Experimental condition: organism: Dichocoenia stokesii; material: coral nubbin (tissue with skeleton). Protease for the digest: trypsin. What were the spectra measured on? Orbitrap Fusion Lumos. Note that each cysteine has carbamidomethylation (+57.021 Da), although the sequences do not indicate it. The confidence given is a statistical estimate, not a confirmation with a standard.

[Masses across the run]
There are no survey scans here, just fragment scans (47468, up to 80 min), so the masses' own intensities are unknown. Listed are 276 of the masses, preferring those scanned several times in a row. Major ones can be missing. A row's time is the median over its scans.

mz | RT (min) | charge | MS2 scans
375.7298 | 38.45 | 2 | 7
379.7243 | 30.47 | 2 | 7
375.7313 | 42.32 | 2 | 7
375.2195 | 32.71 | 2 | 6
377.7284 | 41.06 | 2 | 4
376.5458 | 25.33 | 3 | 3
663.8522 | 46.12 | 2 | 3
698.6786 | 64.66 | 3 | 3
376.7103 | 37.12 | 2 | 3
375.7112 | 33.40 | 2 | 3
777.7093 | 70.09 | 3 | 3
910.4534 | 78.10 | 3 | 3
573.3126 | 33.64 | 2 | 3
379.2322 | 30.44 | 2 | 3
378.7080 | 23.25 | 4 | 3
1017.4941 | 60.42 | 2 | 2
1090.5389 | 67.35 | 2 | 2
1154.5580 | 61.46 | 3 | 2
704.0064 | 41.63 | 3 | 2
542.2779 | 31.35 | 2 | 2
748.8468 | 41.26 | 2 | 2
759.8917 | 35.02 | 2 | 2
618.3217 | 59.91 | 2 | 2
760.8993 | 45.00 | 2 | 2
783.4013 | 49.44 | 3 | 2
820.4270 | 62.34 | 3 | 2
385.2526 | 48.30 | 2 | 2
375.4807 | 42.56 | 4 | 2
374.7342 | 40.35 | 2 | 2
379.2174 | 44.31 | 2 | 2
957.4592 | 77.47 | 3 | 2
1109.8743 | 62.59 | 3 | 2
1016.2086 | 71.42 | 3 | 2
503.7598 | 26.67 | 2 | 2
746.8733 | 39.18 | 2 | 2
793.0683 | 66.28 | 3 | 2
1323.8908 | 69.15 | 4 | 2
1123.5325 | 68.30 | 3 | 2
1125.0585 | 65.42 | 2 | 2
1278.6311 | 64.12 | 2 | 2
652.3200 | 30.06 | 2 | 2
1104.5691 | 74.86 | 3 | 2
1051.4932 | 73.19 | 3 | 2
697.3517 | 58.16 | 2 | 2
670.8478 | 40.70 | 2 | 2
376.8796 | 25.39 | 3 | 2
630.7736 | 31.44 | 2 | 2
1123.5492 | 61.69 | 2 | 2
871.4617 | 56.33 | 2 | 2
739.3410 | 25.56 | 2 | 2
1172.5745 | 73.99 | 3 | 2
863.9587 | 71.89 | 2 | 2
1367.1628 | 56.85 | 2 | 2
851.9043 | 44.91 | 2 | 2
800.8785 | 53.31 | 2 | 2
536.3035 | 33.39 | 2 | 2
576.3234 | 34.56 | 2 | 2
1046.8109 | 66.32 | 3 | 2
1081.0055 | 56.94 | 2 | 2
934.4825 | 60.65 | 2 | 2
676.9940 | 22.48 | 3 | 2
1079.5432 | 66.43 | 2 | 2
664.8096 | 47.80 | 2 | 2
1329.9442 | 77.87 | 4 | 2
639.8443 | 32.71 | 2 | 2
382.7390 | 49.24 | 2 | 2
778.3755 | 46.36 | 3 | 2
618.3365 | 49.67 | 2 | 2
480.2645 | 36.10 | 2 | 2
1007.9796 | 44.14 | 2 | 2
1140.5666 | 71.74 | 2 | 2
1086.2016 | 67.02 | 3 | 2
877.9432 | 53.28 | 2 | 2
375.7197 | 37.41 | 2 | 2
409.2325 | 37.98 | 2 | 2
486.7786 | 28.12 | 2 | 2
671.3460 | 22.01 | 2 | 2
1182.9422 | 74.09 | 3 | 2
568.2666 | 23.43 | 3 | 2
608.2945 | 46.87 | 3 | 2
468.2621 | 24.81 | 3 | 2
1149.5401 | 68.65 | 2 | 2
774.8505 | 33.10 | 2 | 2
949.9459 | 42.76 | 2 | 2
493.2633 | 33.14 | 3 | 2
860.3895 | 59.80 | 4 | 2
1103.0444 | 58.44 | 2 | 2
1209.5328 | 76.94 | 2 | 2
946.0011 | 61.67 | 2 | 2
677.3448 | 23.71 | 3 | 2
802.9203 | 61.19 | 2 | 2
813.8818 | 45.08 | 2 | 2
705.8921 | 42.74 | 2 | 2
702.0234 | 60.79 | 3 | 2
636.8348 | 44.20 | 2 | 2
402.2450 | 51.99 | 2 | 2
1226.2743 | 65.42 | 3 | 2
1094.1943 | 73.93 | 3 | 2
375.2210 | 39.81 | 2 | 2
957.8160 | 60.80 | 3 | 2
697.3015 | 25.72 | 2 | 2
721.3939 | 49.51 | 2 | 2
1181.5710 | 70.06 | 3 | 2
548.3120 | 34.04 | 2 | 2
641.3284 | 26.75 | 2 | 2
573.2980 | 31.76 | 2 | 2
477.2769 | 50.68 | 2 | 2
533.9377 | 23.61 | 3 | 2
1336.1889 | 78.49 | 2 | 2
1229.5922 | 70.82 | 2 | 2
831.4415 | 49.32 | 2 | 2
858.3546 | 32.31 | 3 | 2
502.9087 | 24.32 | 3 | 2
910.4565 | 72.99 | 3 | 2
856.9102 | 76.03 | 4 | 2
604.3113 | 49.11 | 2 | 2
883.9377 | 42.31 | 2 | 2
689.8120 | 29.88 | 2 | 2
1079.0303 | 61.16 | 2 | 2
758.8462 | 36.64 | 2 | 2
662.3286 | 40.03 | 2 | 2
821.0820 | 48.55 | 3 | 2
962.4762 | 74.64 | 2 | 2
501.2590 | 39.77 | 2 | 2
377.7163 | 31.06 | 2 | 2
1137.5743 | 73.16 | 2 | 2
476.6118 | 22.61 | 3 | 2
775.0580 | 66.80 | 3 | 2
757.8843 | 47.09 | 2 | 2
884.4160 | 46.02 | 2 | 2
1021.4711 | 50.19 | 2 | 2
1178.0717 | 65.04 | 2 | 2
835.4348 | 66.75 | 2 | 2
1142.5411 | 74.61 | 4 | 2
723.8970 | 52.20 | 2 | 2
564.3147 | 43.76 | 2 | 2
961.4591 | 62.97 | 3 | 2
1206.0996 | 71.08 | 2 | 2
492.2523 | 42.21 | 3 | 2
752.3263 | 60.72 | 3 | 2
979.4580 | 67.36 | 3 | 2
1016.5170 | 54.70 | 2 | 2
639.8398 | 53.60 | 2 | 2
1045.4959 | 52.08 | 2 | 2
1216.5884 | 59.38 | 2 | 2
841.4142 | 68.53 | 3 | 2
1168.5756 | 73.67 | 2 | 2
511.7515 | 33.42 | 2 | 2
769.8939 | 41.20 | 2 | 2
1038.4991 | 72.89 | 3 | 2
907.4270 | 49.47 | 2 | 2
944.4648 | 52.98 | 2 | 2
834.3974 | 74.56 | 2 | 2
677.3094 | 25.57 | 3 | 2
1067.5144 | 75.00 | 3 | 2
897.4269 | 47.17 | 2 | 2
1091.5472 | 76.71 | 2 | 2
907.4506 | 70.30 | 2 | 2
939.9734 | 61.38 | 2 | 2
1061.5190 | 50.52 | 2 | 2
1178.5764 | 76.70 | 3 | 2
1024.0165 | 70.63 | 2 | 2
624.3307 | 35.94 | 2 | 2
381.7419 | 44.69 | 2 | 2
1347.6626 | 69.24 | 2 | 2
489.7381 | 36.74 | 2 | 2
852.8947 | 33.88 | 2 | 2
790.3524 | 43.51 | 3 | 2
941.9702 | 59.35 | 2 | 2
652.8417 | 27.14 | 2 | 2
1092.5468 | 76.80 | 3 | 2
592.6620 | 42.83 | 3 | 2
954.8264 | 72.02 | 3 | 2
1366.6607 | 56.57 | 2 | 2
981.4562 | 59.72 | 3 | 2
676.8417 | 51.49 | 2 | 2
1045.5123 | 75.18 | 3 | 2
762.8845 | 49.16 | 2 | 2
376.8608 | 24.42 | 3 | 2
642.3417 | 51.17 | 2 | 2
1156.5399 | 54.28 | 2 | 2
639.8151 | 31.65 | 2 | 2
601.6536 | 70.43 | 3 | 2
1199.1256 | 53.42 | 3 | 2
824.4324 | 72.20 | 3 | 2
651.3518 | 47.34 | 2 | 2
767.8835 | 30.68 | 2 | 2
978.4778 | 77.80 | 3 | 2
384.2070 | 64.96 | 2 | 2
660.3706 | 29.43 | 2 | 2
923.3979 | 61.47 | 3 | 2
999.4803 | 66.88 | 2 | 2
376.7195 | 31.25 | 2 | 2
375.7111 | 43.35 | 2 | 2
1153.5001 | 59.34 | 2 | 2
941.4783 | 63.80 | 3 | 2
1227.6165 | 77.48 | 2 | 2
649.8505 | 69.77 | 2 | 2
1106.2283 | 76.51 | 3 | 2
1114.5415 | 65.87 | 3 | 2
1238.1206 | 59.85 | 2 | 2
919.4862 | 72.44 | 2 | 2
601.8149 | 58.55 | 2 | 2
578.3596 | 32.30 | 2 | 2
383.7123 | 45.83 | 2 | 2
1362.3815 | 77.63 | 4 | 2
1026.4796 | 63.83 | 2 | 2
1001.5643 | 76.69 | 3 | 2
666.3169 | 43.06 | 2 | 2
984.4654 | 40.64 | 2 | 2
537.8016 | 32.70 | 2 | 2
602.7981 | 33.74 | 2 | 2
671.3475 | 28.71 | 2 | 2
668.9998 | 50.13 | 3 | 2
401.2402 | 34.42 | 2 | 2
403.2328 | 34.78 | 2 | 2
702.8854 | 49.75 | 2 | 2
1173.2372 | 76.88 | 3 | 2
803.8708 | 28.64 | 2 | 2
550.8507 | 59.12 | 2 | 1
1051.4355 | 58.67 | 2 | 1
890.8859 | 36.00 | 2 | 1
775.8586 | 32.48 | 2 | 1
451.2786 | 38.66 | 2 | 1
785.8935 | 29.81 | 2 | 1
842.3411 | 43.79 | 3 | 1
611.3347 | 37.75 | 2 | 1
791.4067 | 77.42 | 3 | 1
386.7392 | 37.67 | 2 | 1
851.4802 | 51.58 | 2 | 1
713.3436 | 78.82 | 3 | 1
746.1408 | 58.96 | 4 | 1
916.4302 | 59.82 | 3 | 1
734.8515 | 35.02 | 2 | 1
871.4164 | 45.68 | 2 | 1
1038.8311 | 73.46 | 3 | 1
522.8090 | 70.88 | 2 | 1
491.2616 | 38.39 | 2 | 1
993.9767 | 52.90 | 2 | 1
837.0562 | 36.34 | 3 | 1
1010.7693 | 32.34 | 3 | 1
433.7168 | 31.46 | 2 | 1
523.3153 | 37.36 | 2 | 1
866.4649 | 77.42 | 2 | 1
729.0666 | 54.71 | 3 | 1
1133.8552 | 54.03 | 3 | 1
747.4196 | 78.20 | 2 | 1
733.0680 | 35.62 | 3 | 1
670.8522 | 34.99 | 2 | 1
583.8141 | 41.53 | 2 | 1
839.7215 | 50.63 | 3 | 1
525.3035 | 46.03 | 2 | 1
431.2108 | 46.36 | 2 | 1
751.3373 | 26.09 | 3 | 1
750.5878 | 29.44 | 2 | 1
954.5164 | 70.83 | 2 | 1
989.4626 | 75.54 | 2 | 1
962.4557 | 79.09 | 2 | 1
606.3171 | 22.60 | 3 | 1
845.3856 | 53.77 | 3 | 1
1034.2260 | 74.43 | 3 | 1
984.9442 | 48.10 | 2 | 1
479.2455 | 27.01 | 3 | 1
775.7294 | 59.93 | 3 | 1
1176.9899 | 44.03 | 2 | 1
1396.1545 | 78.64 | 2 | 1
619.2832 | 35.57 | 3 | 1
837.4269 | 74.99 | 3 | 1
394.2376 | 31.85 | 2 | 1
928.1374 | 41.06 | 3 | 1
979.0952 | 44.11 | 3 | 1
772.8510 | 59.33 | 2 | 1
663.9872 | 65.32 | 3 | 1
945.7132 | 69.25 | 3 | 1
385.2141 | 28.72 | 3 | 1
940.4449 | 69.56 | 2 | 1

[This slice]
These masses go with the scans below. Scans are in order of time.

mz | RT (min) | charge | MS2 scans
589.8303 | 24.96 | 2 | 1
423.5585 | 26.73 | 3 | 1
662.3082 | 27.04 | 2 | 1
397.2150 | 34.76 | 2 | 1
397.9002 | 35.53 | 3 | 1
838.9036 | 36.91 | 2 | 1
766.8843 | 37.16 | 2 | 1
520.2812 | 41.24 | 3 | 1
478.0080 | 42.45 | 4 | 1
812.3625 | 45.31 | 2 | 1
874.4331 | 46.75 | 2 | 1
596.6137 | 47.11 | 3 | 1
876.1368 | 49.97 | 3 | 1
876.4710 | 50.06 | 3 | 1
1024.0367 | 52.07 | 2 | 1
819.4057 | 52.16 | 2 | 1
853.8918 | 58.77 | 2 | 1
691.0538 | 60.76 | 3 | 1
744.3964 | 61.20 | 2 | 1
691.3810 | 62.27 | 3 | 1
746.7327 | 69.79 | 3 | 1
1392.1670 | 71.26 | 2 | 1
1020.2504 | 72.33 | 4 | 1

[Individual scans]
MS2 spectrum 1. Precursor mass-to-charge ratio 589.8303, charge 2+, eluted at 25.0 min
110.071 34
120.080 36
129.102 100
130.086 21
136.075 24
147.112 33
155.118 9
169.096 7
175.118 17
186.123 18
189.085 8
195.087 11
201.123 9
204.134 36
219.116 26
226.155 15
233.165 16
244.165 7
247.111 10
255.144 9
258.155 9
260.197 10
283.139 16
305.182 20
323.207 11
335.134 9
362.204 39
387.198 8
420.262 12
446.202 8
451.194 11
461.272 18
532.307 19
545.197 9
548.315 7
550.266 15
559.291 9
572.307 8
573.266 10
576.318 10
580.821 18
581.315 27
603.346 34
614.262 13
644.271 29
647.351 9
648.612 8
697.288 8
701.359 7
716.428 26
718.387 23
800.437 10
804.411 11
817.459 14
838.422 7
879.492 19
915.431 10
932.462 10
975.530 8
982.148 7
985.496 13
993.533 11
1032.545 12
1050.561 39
Fragment annotation: y1-H2O at 129.102, y4 at 362.204, y11 at 1050.561, y2 at 204.134, y7 at 603.346, y1 at 147.112, p-NH3^2 at 581.315, y8 at 716.428, imm Y at 136.075, b7 at 718.387, y1-NH3 at 130.086, y3 at 305.182, y6 at 532.307, y9 at 879.492, y5 at 461.272, b2 at 186.123, p-H2O^2 at 580.821, b3-NH3 at 283.139, b8 at 817.459, b11 at 1032.545, y10 at 993.533, b5 at 576.318, b8-NH3 at 800.437, internal-GNY at 335.134, b6 at 647.351, b5-NH3 at 559.291, b4-NH3 at 446.202, b10 at 975.530, b2-NH3 at 169.096, a5 at 548.315, b7-NH3 at 701.359
First choice: KGNYLAAVGTGK, almost certain

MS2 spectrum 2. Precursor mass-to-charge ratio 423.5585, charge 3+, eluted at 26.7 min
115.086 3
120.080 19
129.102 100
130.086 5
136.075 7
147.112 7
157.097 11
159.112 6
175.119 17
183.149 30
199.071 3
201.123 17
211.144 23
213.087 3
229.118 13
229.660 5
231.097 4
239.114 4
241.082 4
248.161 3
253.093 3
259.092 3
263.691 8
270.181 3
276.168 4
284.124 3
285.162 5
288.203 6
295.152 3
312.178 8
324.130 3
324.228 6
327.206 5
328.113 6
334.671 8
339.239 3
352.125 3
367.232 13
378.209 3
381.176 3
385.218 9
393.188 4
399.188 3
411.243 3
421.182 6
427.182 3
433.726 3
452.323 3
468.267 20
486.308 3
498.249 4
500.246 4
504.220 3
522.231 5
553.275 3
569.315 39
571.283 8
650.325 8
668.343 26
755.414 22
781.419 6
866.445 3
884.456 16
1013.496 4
Fragment annotation: a2 at 129.102, y5 at 569.315, y7 at 755.414, y4 at 468.267, internal-VT at 201.123, y1 at 175.119, y8 at 884.456, internal-VE at 229.118, b2 at 157.097, y2 at 312.178, y5^2 at 285.162, y9 at 1013.496, internal-EE-CO at 231.097, internal-EE-H2O at 241.082, y9-H2O^2 at 498.249, internal-EE at 259.092, y8-H2O at 866.445, y8-H2O^2 at 433.726, y2-NH3 at 295.152, y7^2 at 378.209, y3 at 411.243
First choice: GVVEESVTGVHR, almost certain

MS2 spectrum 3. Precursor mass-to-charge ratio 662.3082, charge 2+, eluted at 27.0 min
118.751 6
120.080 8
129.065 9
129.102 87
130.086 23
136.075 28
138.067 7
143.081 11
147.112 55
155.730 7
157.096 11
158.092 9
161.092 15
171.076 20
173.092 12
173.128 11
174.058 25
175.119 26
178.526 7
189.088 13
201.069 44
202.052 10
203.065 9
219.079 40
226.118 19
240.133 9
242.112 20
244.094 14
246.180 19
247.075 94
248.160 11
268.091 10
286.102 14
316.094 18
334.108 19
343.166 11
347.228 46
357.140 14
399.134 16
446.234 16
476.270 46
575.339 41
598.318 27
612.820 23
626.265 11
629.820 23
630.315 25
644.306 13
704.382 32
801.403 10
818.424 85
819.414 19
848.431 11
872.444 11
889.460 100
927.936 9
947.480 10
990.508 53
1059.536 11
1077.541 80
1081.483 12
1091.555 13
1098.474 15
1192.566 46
Fragment annotation: y8 at 889.460, b2 at 247.075, y1-H2O at 129.102, y7 at 818.424, y10 at 1077.541, y1 at 147.112, y9 at 990.508, y4 at 476.270, y11 at 1192.566, y5 at 575.339, a2 at 219.079, y6 at 704.382, y1-NH3 at 130.086, internal-ST-H2O at 171.076, y2 at 246.180, b3 at 334.108, b3-H2O at 316.094, internal-ST-CO at 161.092, internal-NE at 244.094, internal-ST at 189.088, internal-TA at 173.092, y10-H2O at 1059.536, y7-NH3 at 801.403, internal-DS at 203.065
First choice: MDSTANEVE(+14.02)SVK, about even

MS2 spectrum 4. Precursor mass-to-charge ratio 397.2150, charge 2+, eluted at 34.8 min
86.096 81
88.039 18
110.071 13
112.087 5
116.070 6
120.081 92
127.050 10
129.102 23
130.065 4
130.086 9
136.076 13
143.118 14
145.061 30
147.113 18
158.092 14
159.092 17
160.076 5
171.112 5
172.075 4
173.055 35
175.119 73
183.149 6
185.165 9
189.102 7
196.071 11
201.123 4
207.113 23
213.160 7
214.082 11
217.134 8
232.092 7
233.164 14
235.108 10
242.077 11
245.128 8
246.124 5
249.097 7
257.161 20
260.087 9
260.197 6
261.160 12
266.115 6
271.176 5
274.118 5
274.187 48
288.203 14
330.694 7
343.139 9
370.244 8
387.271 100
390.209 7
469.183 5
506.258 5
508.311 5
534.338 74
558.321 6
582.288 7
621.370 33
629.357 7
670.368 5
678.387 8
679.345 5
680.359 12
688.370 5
Fragment annotation: y3 at 387.271, imm F at 120.081, imm L/I at 86.096, y4 at 534.338, y1 at 175.119, y2 at 274.187, b2 at 173.055, y5 at 621.370, a2 at 145.061, internal-SF-CO at 207.113, y2-NH3 at 257.161, a1 at 88.039, internal-FL-CO at 233.164, y1-NH3 at 158.092, internal-FL at 261.160, b3-H2O at 242.077, internal-SF at 235.108, internal-LV-CO at 185.165, b3 at 260.087, y6 at 678.387, y3-NH3 at 370.244, a3 at 232.092, y6-H2O^2 at 330.694, internal-LV at 213.160, imm R-NH3 at 112.087
First choice: DGSFLVR, highly likely

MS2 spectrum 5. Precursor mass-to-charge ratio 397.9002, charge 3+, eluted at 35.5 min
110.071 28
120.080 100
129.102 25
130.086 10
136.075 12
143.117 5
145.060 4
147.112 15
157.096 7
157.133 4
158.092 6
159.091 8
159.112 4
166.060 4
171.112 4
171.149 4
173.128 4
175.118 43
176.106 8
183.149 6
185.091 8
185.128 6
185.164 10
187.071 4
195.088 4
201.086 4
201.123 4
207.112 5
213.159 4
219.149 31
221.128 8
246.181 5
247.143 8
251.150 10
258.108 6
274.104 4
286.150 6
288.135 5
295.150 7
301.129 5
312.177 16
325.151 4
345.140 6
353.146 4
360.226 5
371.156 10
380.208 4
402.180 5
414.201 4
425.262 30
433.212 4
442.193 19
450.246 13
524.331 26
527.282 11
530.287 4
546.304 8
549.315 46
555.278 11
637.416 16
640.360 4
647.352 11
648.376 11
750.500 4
Fragment annotation: y1 at 175.118, y3 at 425.262, imm H at 110.071, y4 at 524.331, b5 at 442.193, y2 at 312.177, y5 at 637.416, b6 at 555.278, a6 at 527.282, b4 at 371.156, b2 at 185.091, y2-NH3 at 295.150, a2 at 157.096, internal-GEA at 258.108, y1-NH3 at 158.092, internal-SGEA at 345.140, internal-SGE at 274.104, b4-H2O at 353.146, a5 at 414.201, y6 at 750.500
First choice: PSGEALLVLHR, almost certain

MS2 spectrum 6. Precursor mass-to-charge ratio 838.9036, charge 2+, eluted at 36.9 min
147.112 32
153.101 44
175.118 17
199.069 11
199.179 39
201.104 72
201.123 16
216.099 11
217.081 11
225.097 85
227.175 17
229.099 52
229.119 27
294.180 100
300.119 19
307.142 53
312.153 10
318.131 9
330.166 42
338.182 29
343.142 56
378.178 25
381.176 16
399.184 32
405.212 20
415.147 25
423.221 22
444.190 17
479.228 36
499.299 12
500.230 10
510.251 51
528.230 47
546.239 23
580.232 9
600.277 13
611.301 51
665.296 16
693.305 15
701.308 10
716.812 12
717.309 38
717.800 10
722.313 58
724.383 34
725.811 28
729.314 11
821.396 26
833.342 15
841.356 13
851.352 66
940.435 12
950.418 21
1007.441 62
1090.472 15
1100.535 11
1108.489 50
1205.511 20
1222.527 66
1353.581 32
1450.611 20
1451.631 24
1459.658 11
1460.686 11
Fragment annotation: y12 at 1222.527, y8 at 851.352, y10 at 1007.441, y7 at 722.313, internal-PMN at 343.142, y2 at 307.142, y11 at 1108.489, a2 at 199.179, y14-NH3^2 at 717.309, y4 at 479.228, y1 at 147.112, y13 at 1353.581, y14^2 at 725.811, y3 at 378.178, y11-NH3^2 at 546.239, y9 at 950.418, y12-NH3 at 1205.511, y14 at 1450.611, b2 at 227.175, internal-PMNT at 444.190, y6 at 665.296, y8-H2O at 833.342, y11-H2O at 1090.472, internal-PMNTGV at 600.277, y14-H2O^2 at 716.812
First choice: LLPMNTGVEGGETACK, almost certain

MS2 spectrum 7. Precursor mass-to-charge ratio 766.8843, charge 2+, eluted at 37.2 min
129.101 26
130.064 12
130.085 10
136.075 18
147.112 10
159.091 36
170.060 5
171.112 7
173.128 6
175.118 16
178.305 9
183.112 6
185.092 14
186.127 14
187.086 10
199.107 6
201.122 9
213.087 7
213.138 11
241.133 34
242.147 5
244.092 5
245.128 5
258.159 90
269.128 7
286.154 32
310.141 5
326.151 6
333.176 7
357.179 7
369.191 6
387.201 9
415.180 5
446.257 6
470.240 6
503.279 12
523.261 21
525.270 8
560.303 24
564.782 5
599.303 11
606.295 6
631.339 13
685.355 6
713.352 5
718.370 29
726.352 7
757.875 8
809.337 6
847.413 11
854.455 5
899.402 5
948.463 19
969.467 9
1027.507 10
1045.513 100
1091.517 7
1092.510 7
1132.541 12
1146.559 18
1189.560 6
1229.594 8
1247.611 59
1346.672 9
Fragment annotation: y2-H2O at 286.154, imm Y at 136.075, y1 at 175.118, y8 at 1132.541, y7 at 969.467, p-NH3^2 at 757.875, y5 at 726.352, b10-NH3^2 at 606.295, y6 at 854.455
First choice: QATVYDKFQFER selected as M+1, more likely than not

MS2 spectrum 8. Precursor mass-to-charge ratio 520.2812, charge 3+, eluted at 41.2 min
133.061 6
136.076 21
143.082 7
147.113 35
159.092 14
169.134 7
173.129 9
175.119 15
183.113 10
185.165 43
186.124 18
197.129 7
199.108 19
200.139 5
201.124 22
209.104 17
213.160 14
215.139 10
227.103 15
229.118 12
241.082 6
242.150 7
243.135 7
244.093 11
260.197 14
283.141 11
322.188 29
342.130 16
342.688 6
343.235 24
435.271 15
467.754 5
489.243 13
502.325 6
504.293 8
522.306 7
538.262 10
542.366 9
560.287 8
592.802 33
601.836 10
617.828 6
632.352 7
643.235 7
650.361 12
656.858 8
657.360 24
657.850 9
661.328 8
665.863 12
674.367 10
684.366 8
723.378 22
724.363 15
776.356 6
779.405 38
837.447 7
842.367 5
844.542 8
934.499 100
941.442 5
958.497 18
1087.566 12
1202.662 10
Fragment annotation: y1 at 147.113, y12^2 at 723.378, a2 at 201.124, y2 at 260.197, b2 at 229.118, y11^2 at 665.863, y10 at 1202.662, y10^2 at 601.836, y11-H2O^2 at 656.858, y4 at 502.325
First choice: LDQDNETLKEILK, almost certain

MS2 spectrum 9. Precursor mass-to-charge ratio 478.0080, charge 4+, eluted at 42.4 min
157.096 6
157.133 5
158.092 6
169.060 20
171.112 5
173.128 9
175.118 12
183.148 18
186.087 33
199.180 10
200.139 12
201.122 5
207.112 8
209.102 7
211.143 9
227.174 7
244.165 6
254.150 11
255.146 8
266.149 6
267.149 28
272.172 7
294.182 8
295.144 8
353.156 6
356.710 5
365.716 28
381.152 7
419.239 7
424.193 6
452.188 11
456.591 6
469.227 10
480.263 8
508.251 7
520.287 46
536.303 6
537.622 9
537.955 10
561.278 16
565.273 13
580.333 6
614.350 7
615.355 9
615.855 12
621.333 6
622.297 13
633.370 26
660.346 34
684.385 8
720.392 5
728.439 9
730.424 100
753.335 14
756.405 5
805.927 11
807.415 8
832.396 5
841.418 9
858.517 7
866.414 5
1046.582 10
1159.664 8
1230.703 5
Fragment annotation: y6 at 730.424, y4 at 520.287, b2 at 186.087, y6^2 at 365.716, y5 at 633.370, b2-NH3 at 169.060, internal-PL-CO at 183.148, y1 at 175.118, y11^2 at 615.855, y15^2 at 805.927, y9 at 1046.582, y15^3 iso1 at 537.955, internal-PL at 211.143, y5-H2O at 615.355, y15^3 at 537.622, y10 at 1159.664, y12^2 at 684.385, y2-NH3 at 255.146, internal-GDAH at 381.152, y3 at 419.239, internal-AH at 209.102, y2 at 272.172, y7 at 858.517, y10^2 at 580.333, y12^3 at 456.591, a2 at 158.092, y6-H2O^2 at 356.710, y11 at 1230.703, internal-IG at 171.112
First choice: ANIGDAHALGMKPLTFPR, almost certain

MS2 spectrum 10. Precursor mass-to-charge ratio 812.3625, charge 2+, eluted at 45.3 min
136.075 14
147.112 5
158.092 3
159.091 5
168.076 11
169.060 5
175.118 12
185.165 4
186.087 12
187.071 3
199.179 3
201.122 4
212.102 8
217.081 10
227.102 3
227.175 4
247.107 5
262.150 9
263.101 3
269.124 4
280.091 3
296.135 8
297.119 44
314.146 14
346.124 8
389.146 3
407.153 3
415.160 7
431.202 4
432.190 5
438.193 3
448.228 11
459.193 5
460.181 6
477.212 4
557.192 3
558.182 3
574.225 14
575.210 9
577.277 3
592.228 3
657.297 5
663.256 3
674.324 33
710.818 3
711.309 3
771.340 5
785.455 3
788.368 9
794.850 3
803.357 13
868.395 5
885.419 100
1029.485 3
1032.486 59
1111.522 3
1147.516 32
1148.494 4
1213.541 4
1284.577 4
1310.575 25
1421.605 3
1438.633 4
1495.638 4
Fragment annotation: y7 at 885.419, y8 at 1032.486, b3-NH3 at 297.119, y5 at 674.324, y9 at 1147.516, y10 at 1310.575, b5-H2O at 574.225, imm Y at 136.075, b3 at 314.146, p-H2O^2 at 803.357, b2 at 186.087, y1 at 175.118, y3 at 448.228, b2-H2O at 168.076, b5-NH3 at 575.210, y2 at 262.150, y6 at 788.368, internal-PN at 212.102, b3-H2O at 296.135, b4-NH3 at 460.181, y5-NH3 at 657.297, b4-H2O at 459.193, b2-NH3 at 169.060, y7-NH3 at 868.395, y6-NH3 at 771.340, imm W at 159.091, y11 at 1438.633, y3-NH3 at 431.202, b4 at 477.212, y11-NH3 at 1421.605, internal-PE at 227.102, y11-H2O^2 at 710.818, internal-QYD at 407.153, a2 at 158.092, y11-NH3^2 at 711.309, y4 at 577.277, internal-DF at 263.101
First choice: QGQYDFPNPEWSR, almost certain

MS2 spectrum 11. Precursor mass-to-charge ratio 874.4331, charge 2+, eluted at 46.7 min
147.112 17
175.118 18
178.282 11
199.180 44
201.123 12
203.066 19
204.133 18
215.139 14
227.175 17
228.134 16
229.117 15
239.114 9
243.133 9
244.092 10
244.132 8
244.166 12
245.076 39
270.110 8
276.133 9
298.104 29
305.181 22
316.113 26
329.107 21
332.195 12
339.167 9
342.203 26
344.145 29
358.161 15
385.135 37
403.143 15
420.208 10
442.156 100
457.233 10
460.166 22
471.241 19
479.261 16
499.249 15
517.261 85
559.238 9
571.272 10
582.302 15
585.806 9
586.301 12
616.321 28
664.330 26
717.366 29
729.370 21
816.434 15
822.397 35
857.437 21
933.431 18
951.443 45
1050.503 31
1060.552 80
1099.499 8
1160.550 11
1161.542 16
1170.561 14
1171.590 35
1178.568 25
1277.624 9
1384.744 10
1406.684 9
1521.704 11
Fragment annotation: y5 at 517.261, y9 at 951.443, y8 at 822.397, y10 at 1050.503, y6 at 664.330, b3 at 342.203, y11 at 1178.568, y3 at 305.181, b4 at 471.241, y9-H2O at 933.431, y1 at 147.112, y11-NH3 at 1161.542, y5-H2O at 499.249, internal-VEE at 358.161, y11-H2O at 1160.550, y4 at 420.208, y12 at 1277.624, y13 at 1406.684, internal-PDG at 270.110
First choice: LVEEVQVEGTFPDGTK, highly likely

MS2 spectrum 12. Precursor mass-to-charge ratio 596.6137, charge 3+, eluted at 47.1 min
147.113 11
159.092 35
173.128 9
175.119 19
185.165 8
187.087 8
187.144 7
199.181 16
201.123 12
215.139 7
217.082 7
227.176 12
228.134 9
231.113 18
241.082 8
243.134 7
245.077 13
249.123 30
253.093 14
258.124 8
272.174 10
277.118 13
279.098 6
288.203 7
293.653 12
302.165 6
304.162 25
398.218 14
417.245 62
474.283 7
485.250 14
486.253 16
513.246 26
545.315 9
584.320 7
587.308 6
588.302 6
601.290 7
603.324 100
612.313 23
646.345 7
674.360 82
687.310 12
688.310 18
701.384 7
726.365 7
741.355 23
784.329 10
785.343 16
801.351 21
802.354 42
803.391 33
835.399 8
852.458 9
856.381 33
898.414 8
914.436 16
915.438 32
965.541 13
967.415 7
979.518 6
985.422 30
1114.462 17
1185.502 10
Fragment annotation: y4 at 603.324, y5 at 674.360, y3 at 417.245, imm W at 159.092, b7 at 856.381, b8 at 985.422, b4 at 513.246, y2 at 304.162, b6 at 741.355, b5 at 612.313, b9 at 1114.462, y7-H2O at 914.436, internal-HD at 253.093, a4 at 485.250, b3 at 398.218, internal-ED at 245.077, y4-NH3^2 at 293.653, b10 at 1185.502, internal-AW at 258.124, b8-H2O at 967.415, internal-ED-CO at 217.082, a5 at 584.320, y4^2 at 302.165
First choice: FLHDVEDEEAWIRE, almost certain

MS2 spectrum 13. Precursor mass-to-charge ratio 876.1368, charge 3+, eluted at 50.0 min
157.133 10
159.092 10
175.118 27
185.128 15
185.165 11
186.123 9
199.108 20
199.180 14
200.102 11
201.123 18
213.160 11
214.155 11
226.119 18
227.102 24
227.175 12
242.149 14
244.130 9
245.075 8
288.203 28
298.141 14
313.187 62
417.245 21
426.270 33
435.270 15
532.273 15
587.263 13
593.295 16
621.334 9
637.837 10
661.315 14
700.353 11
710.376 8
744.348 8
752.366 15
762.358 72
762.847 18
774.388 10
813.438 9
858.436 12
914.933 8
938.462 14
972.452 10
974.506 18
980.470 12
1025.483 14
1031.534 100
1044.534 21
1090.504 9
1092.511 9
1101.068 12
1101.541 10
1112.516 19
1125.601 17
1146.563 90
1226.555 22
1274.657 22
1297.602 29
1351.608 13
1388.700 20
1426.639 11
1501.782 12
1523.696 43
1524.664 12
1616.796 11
Fragment annotation: y9 at 1031.534, y10 at 1146.563, y6 at 762.358, b3 at 313.187, b4 at 426.270, y2 at 288.203, y1 at 175.118, y11 at 1274.657, y3 at 417.245, y18^2 at 1044.534, y12 at 1388.700, y8 at 974.506, b10 at 1125.601, y4 at 532.273, b2 at 185.128, y5 at 661.315, internal-LI-CO at 199.180, internal-QL at 242.149, internal-LI at 227.175, y19^2 at 1101.068, y15^2 at 858.436, y17^2 at 980.470, y13 at 1501.782, y14 at 1616.796, internal-AQ at 200.102, internal-VL-CO at 185.165, internal-VL at 213.160, internal-QL-CO at 214.155, a2 at 157.133, y11^2 at 637.837, internal-KD at 244.130, y6-H2O at 744.348, internal-DE at 245.075
First choice: LAQLIKDEVDLNKDGVLTEDEIR, almost certain

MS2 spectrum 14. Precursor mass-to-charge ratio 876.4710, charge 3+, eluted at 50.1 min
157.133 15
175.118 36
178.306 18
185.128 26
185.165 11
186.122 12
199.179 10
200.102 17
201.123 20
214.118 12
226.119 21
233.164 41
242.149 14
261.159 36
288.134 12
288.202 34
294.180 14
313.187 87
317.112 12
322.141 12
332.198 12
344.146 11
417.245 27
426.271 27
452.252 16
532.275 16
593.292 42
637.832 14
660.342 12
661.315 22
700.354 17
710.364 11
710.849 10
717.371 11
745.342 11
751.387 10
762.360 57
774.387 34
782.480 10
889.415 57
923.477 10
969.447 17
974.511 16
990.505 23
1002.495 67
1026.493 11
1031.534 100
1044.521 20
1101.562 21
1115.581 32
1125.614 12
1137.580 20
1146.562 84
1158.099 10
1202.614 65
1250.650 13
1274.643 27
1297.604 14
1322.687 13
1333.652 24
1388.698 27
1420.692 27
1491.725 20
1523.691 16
Fragment annotation: y9 at 1031.534, b3 at 313.187, y10 at 1146.562, y6 at 762.360, y1 at 175.118, y2 at 288.202, y12 at 1388.698, b4 at 426.271, y3 at 417.245, b2 at 185.128, y5 at 661.315, y18^2 at 1044.521, internal-AQ at 200.102, y4 at 532.275, y8 at 974.511, a2 at 157.133, internal-QL at 242.149, y11^2 at 637.832, b10 at 1125.614, internal-DEV at 344.146, y6-NH3 at 745.342, b7 at 782.480
First choice: LAQLIKDEVDLNKDGVLTEDEIR selected as M+1, almost certain

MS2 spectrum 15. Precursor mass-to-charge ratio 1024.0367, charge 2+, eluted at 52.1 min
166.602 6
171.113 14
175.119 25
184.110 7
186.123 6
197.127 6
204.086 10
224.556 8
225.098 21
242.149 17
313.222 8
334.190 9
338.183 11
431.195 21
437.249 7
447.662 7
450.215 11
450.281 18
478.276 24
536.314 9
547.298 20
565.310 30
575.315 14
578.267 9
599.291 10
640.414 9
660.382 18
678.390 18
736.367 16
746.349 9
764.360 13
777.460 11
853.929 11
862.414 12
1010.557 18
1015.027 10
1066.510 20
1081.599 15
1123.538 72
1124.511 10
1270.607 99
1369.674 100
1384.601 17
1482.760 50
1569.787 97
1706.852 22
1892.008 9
Fragment annotation: y13 at 1369.674, y12 at 1270.607, y15 at 1569.787, y11 at 1123.538, y14 at 1482.760, b6 at 565.310, y1 at 175.119, b5 at 478.276, y16 at 1706.852, internal-HS at 225.098, y10 at 1066.510, b6-H2O at 547.298, b7 at 678.390, a5 at 450.281, b7-H2O at 660.382, b3 at 242.149, y5 at 575.315, b2 at 171.113, b8 at 777.460, y16^2 at 853.929, internal-HSI at 338.183, p-H2O^2 at 1015.027, internal-VHSI at 437.249
First choice: IGAVHSIVFGGFSAESLAER, almost certain

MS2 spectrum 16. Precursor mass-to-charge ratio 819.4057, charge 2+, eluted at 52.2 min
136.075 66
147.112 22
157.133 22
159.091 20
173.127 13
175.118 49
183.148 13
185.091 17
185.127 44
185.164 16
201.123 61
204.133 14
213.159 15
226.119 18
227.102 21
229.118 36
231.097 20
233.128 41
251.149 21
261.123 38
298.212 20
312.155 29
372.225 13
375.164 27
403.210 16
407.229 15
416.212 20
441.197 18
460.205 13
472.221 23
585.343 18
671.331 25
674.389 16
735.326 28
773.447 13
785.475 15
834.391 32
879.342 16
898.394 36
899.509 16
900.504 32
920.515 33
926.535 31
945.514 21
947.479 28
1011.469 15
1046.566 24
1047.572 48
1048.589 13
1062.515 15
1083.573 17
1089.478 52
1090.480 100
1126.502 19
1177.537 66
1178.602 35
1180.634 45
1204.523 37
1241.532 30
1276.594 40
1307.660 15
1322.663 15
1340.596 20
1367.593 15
Fragment annotation: imm Y at 136.075, y1 at 175.118, b2 at 185.127, y11-CH4SO at 1276.594, y7 at 898.394, y7-CH4SO at 834.391, y10 at 1241.532, y6 at 735.326, y8-CH4SO at 947.479, y6-CH4SO at 671.331, a2 at 157.133, b3 at 298.212, y11 at 1340.596, y9 at 1126.502, y3 at 403.210, y8 at 1011.469
First choice: LAIVDDLYGM(+15.99)QPMR, almost certain
Likely also present: DLTEMFNSLGRPQK, charge 2, m/z 818.41; its peaks: y1 at 147.112, b2 at 229.118, y3 at 372.225, y5 at 585.343, y8 at 899.509, y9 at 1046.566

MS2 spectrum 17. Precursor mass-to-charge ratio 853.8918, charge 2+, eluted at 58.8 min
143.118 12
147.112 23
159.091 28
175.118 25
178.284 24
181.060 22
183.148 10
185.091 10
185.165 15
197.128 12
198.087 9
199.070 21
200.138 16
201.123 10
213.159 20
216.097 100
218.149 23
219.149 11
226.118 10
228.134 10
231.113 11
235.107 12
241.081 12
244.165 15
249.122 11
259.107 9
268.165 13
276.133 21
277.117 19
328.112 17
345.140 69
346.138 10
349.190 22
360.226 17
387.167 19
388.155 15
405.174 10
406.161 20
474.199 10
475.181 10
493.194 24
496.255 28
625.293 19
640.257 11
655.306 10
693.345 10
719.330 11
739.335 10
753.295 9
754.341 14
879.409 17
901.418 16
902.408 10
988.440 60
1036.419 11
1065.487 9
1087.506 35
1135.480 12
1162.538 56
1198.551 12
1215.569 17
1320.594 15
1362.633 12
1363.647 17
Fragment annotation: no ion series assigned
First choice: unassigned

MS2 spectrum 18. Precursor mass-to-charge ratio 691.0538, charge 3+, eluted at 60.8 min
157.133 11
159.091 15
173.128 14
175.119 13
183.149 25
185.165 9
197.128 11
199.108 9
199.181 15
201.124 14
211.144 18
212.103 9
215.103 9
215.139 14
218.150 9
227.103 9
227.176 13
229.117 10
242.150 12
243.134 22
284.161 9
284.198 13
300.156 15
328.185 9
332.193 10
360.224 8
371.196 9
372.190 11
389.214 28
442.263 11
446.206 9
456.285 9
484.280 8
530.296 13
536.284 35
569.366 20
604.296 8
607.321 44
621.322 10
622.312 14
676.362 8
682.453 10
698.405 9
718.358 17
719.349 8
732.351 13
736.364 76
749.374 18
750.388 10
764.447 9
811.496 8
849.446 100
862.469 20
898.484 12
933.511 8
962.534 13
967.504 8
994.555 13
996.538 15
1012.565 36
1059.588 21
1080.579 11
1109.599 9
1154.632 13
Fragment annotation: y8 at 849.446, y7 at 736.364, y6 at 607.321, b9 at 1012.565, y5 at 536.284, y4 at 389.214, internal-PL-CO at 183.149, internal-LE at 243.134, y10 at 1059.588, b5 at 569.366, internal-PL at 211.144, y7-H2O at 718.358, internal-IL-CO at 199.181, y2-NH3 at 201.124, internal-LE-CO at 215.139, internal-IL at 227.176, y9 at 962.534, y10^2 at 530.296, b9-H2O at 994.555, y4-NH3 at 372.190, y3 at 332.193, b6 at 682.453, internal-DV at 215.103, internal-NP at 212.103, b4 at 456.285, internal-DVI at 328.185, y2 at 218.150, b7 at 811.496
First choice: IKDVILESNPLLEAFGNAK, almost certain

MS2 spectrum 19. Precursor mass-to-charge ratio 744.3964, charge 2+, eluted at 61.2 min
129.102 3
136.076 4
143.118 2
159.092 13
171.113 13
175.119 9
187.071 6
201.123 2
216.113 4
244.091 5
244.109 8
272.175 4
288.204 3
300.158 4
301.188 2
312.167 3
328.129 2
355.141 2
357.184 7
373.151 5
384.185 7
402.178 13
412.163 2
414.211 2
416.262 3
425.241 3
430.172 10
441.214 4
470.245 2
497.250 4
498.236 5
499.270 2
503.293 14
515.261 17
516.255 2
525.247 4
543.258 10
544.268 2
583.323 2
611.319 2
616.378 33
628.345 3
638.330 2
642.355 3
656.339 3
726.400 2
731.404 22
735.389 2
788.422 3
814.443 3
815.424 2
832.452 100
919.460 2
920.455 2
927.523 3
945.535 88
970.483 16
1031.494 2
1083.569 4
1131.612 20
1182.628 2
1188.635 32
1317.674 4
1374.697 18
Fragment annotation: y7 at 832.452, y8 at 945.535, y5 at 616.378, y10 at 1188.635, y6 at 731.404, y9 at 1131.612, y12 at 1374.697, a5 at 515.261, y4 at 503.293, imm W at 159.092, b2 at 171.113, b5 at 543.258, internal-GEGW at 430.172, y1 at 175.119, internal-GW at 244.109, internal-GE at 187.071, internal-EGW at 373.151, internal-GEG at 244.091, y11 at 1317.674, b3 at 300.158, b5-H2O at 525.247, internal-GW-CO at 216.113, y3 at 416.262, b6 at 656.339, a6 at 628.345, y8-H2O at 927.523, y2 at 288.204, y7-H2O at 814.443, a2 at 143.118, p-H2O^2 at 735.389, y7-NH3 at 815.424, internal-EGW-H2O at 355.141, internal-LS at 201.123, b6-H2O at 638.330
First choice: IGEGWITDLSQLR, almost certain

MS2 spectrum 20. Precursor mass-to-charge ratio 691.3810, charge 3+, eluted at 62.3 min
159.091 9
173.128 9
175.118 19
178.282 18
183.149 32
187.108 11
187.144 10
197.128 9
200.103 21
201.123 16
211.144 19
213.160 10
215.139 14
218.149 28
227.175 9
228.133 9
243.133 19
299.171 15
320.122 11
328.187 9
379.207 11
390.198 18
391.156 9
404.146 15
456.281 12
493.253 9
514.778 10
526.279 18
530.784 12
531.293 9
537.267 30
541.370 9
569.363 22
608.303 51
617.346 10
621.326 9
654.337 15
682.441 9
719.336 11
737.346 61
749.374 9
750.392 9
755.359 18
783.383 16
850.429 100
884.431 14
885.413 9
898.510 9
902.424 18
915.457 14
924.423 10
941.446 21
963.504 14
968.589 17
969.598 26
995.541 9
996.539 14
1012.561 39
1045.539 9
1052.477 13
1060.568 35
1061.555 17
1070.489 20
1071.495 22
Compared with scan 18, this peptide measures about 0.98 Da heavier. Recurring here: that scan's b4, b5, b6, b9 and y2. Shifted by that mass: that scan's y4 to 390.198, y5 to 537.267, y6 to 608.303, y7 to 737.346, y8 to 850.429.
Fragment annotation: y8 at 850.429, y7 at 737.346, y6 at 608.303, b9 at 1012.561, y10 at 1060.568, internal-PL-CO at 183.149, y5 at 537.267, y2 at 218.149, b5 at 569.363, internal-LE at 243.133, internal-PL at 211.144, y4 at 390.198, y2-NH3 at 201.123, y9 at 963.504, internal-LE-CO at 215.139, y10^2 at 530.784, b4 at 456.281, y7-H2O at 719.336, internal-FGN(+0.98) at 320.122, internal-VI at 213.160, internal-DVI at 328.187, b8 at 898.510, b9-NH3 at 995.541, b6 at 682.441, a5 at 541.370, internal-IL at 227.175
First choice: IKDVILESNPLLEAFGN(+0.98)AK, almost certain

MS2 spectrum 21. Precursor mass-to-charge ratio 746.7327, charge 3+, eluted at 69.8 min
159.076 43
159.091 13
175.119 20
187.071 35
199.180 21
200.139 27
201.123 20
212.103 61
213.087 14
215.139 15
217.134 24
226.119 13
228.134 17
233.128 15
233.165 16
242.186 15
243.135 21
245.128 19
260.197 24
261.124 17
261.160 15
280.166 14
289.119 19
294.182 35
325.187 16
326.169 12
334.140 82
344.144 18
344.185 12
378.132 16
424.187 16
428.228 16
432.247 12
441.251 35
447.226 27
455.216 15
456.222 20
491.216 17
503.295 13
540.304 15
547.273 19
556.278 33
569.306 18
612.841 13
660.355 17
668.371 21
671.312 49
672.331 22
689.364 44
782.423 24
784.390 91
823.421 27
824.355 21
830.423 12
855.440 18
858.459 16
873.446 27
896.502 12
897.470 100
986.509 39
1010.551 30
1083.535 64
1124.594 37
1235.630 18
Fragment annotation: y7 at 897.470, y6 at 784.390, b3 at 334.140, internal-NP at 212.103, y5 at 671.312, b6 at 689.364, a2 at 159.076, y9 at 1124.594, y2 at 294.182, y3 at 441.251, b2 at 187.071, y4 at 556.278, y8 at 1010.551, b8 at 873.446, b4 at 447.226, internal-NL-CO at 200.139, b6-NH3 at 672.331, internal-SL at 201.123, b8-H2O at 855.440, internal-LDD at 344.144, y10-NH3 at 1235.630, internal-LDDF at 491.216, internal-NL at 228.134, internal-FI-CO at 233.165, b8-H2O^2 at 428.228, internal-DDF at 378.132, internal-IK at 242.186, internal-FI at 261.160, internal-FIKN at 503.295
First choice: DAFIKNPSLQNLLLDDFFK, almost certain

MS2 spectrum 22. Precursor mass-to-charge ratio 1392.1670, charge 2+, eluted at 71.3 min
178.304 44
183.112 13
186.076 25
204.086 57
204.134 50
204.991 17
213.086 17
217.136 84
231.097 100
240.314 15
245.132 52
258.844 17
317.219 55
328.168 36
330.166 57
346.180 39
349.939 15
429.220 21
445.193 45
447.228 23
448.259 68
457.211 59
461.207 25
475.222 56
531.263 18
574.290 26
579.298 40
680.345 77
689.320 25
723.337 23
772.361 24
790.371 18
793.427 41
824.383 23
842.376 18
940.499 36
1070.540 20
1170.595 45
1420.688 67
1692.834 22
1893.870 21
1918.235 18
Fragment annotation: internal-TE at 231.097, internal-ML-CO at 217.136, y6 at 680.345, y4 at 448.259, y12 at 1420.688, b4-H2O at 457.211, b4 at 475.222, y3 at 317.219, internal-ML at 245.132, y2 at 204.134, y10 at 1170.595, y7 at 793.427, y5 at 579.298, internal-LTM at 346.180, y8 at 940.499, internal-LTM-H2O at 328.168, b5 at 574.290, b6 at 689.320, b7-H2O at 772.361, a4 at 447.228, b7 at 790.371, internal-TE-H2O at 213.086
First choice: M(+15.99)IAE(+14.02)VDTTNSGTISYTEFLTMMLGK, less likely

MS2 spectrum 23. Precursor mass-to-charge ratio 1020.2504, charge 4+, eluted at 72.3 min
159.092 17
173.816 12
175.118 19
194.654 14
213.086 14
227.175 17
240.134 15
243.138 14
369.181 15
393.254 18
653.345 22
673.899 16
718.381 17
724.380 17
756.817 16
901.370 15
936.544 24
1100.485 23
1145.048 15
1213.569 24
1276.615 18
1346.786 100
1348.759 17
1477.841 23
Fragment annotation: y12 at 1346.786, y8 at 936.544, b12 at 1213.569, y13 at 1477.841, b11 at 1100.485, y5 at 653.345, y1 at 175.118, y6 at 724.380, y12^2 at 673.899, b3-H2O at 369.181, b2-H2O at 240.134
First choice: KEEDIGAGDQGLMFGYATDETEELMPLTVVLAHNLNR selected as M+1, about even

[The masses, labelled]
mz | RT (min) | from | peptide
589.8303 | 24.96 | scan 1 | KGNYLAAVGTGK
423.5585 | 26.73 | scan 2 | GVVEESVTGVHR
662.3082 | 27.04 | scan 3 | MDSTANEVE(+14.02)SVK (only a guess)
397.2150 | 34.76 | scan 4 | DGSFLVR
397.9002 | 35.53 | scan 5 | PSGEALLVLHR
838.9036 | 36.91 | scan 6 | LLPMNTGVEGGETACK
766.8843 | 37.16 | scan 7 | QATVYDKFQFER selected as M+1 (uncertain)
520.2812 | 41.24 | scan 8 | LDQDNETLKEILK
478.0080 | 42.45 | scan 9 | ANIGDAHALGMKPLTFPR
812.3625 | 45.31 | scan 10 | QGQYDFPNPEWSR
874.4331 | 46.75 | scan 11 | LVEEVQVEGTFPDGTK
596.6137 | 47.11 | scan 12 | FLHDVEDEEAWIRE
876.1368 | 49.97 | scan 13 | LAQLIKDEVDLNKDGVLTEDEIR
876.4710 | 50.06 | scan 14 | LAQLIKDEVDLNKDGVLTEDEIR selected as M+1
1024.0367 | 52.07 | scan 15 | IGAVHSIVFGGFSAESLAER
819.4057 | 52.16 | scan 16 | LAIVDDLYGM(+15.99)QPMR
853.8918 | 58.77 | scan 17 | not assigned
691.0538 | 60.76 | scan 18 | IKDVILESNPLLEAFGNAK
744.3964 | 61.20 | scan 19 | IGEGWITDLSQLR
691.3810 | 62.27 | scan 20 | IKDVILESNPLLEAFGN(+0.98)AK
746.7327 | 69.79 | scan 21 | DAFIKNPSLQNLLLDDFFK
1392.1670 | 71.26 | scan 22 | M(+15.99)IAE(+14.02)VDTTNSGTISYTEFLTMMLGK (only a guess)
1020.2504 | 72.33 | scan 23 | KEEDIGAGDQGLMFGYATDETEELMPLTVVLAHNLNR selected as M+1 (uncertain)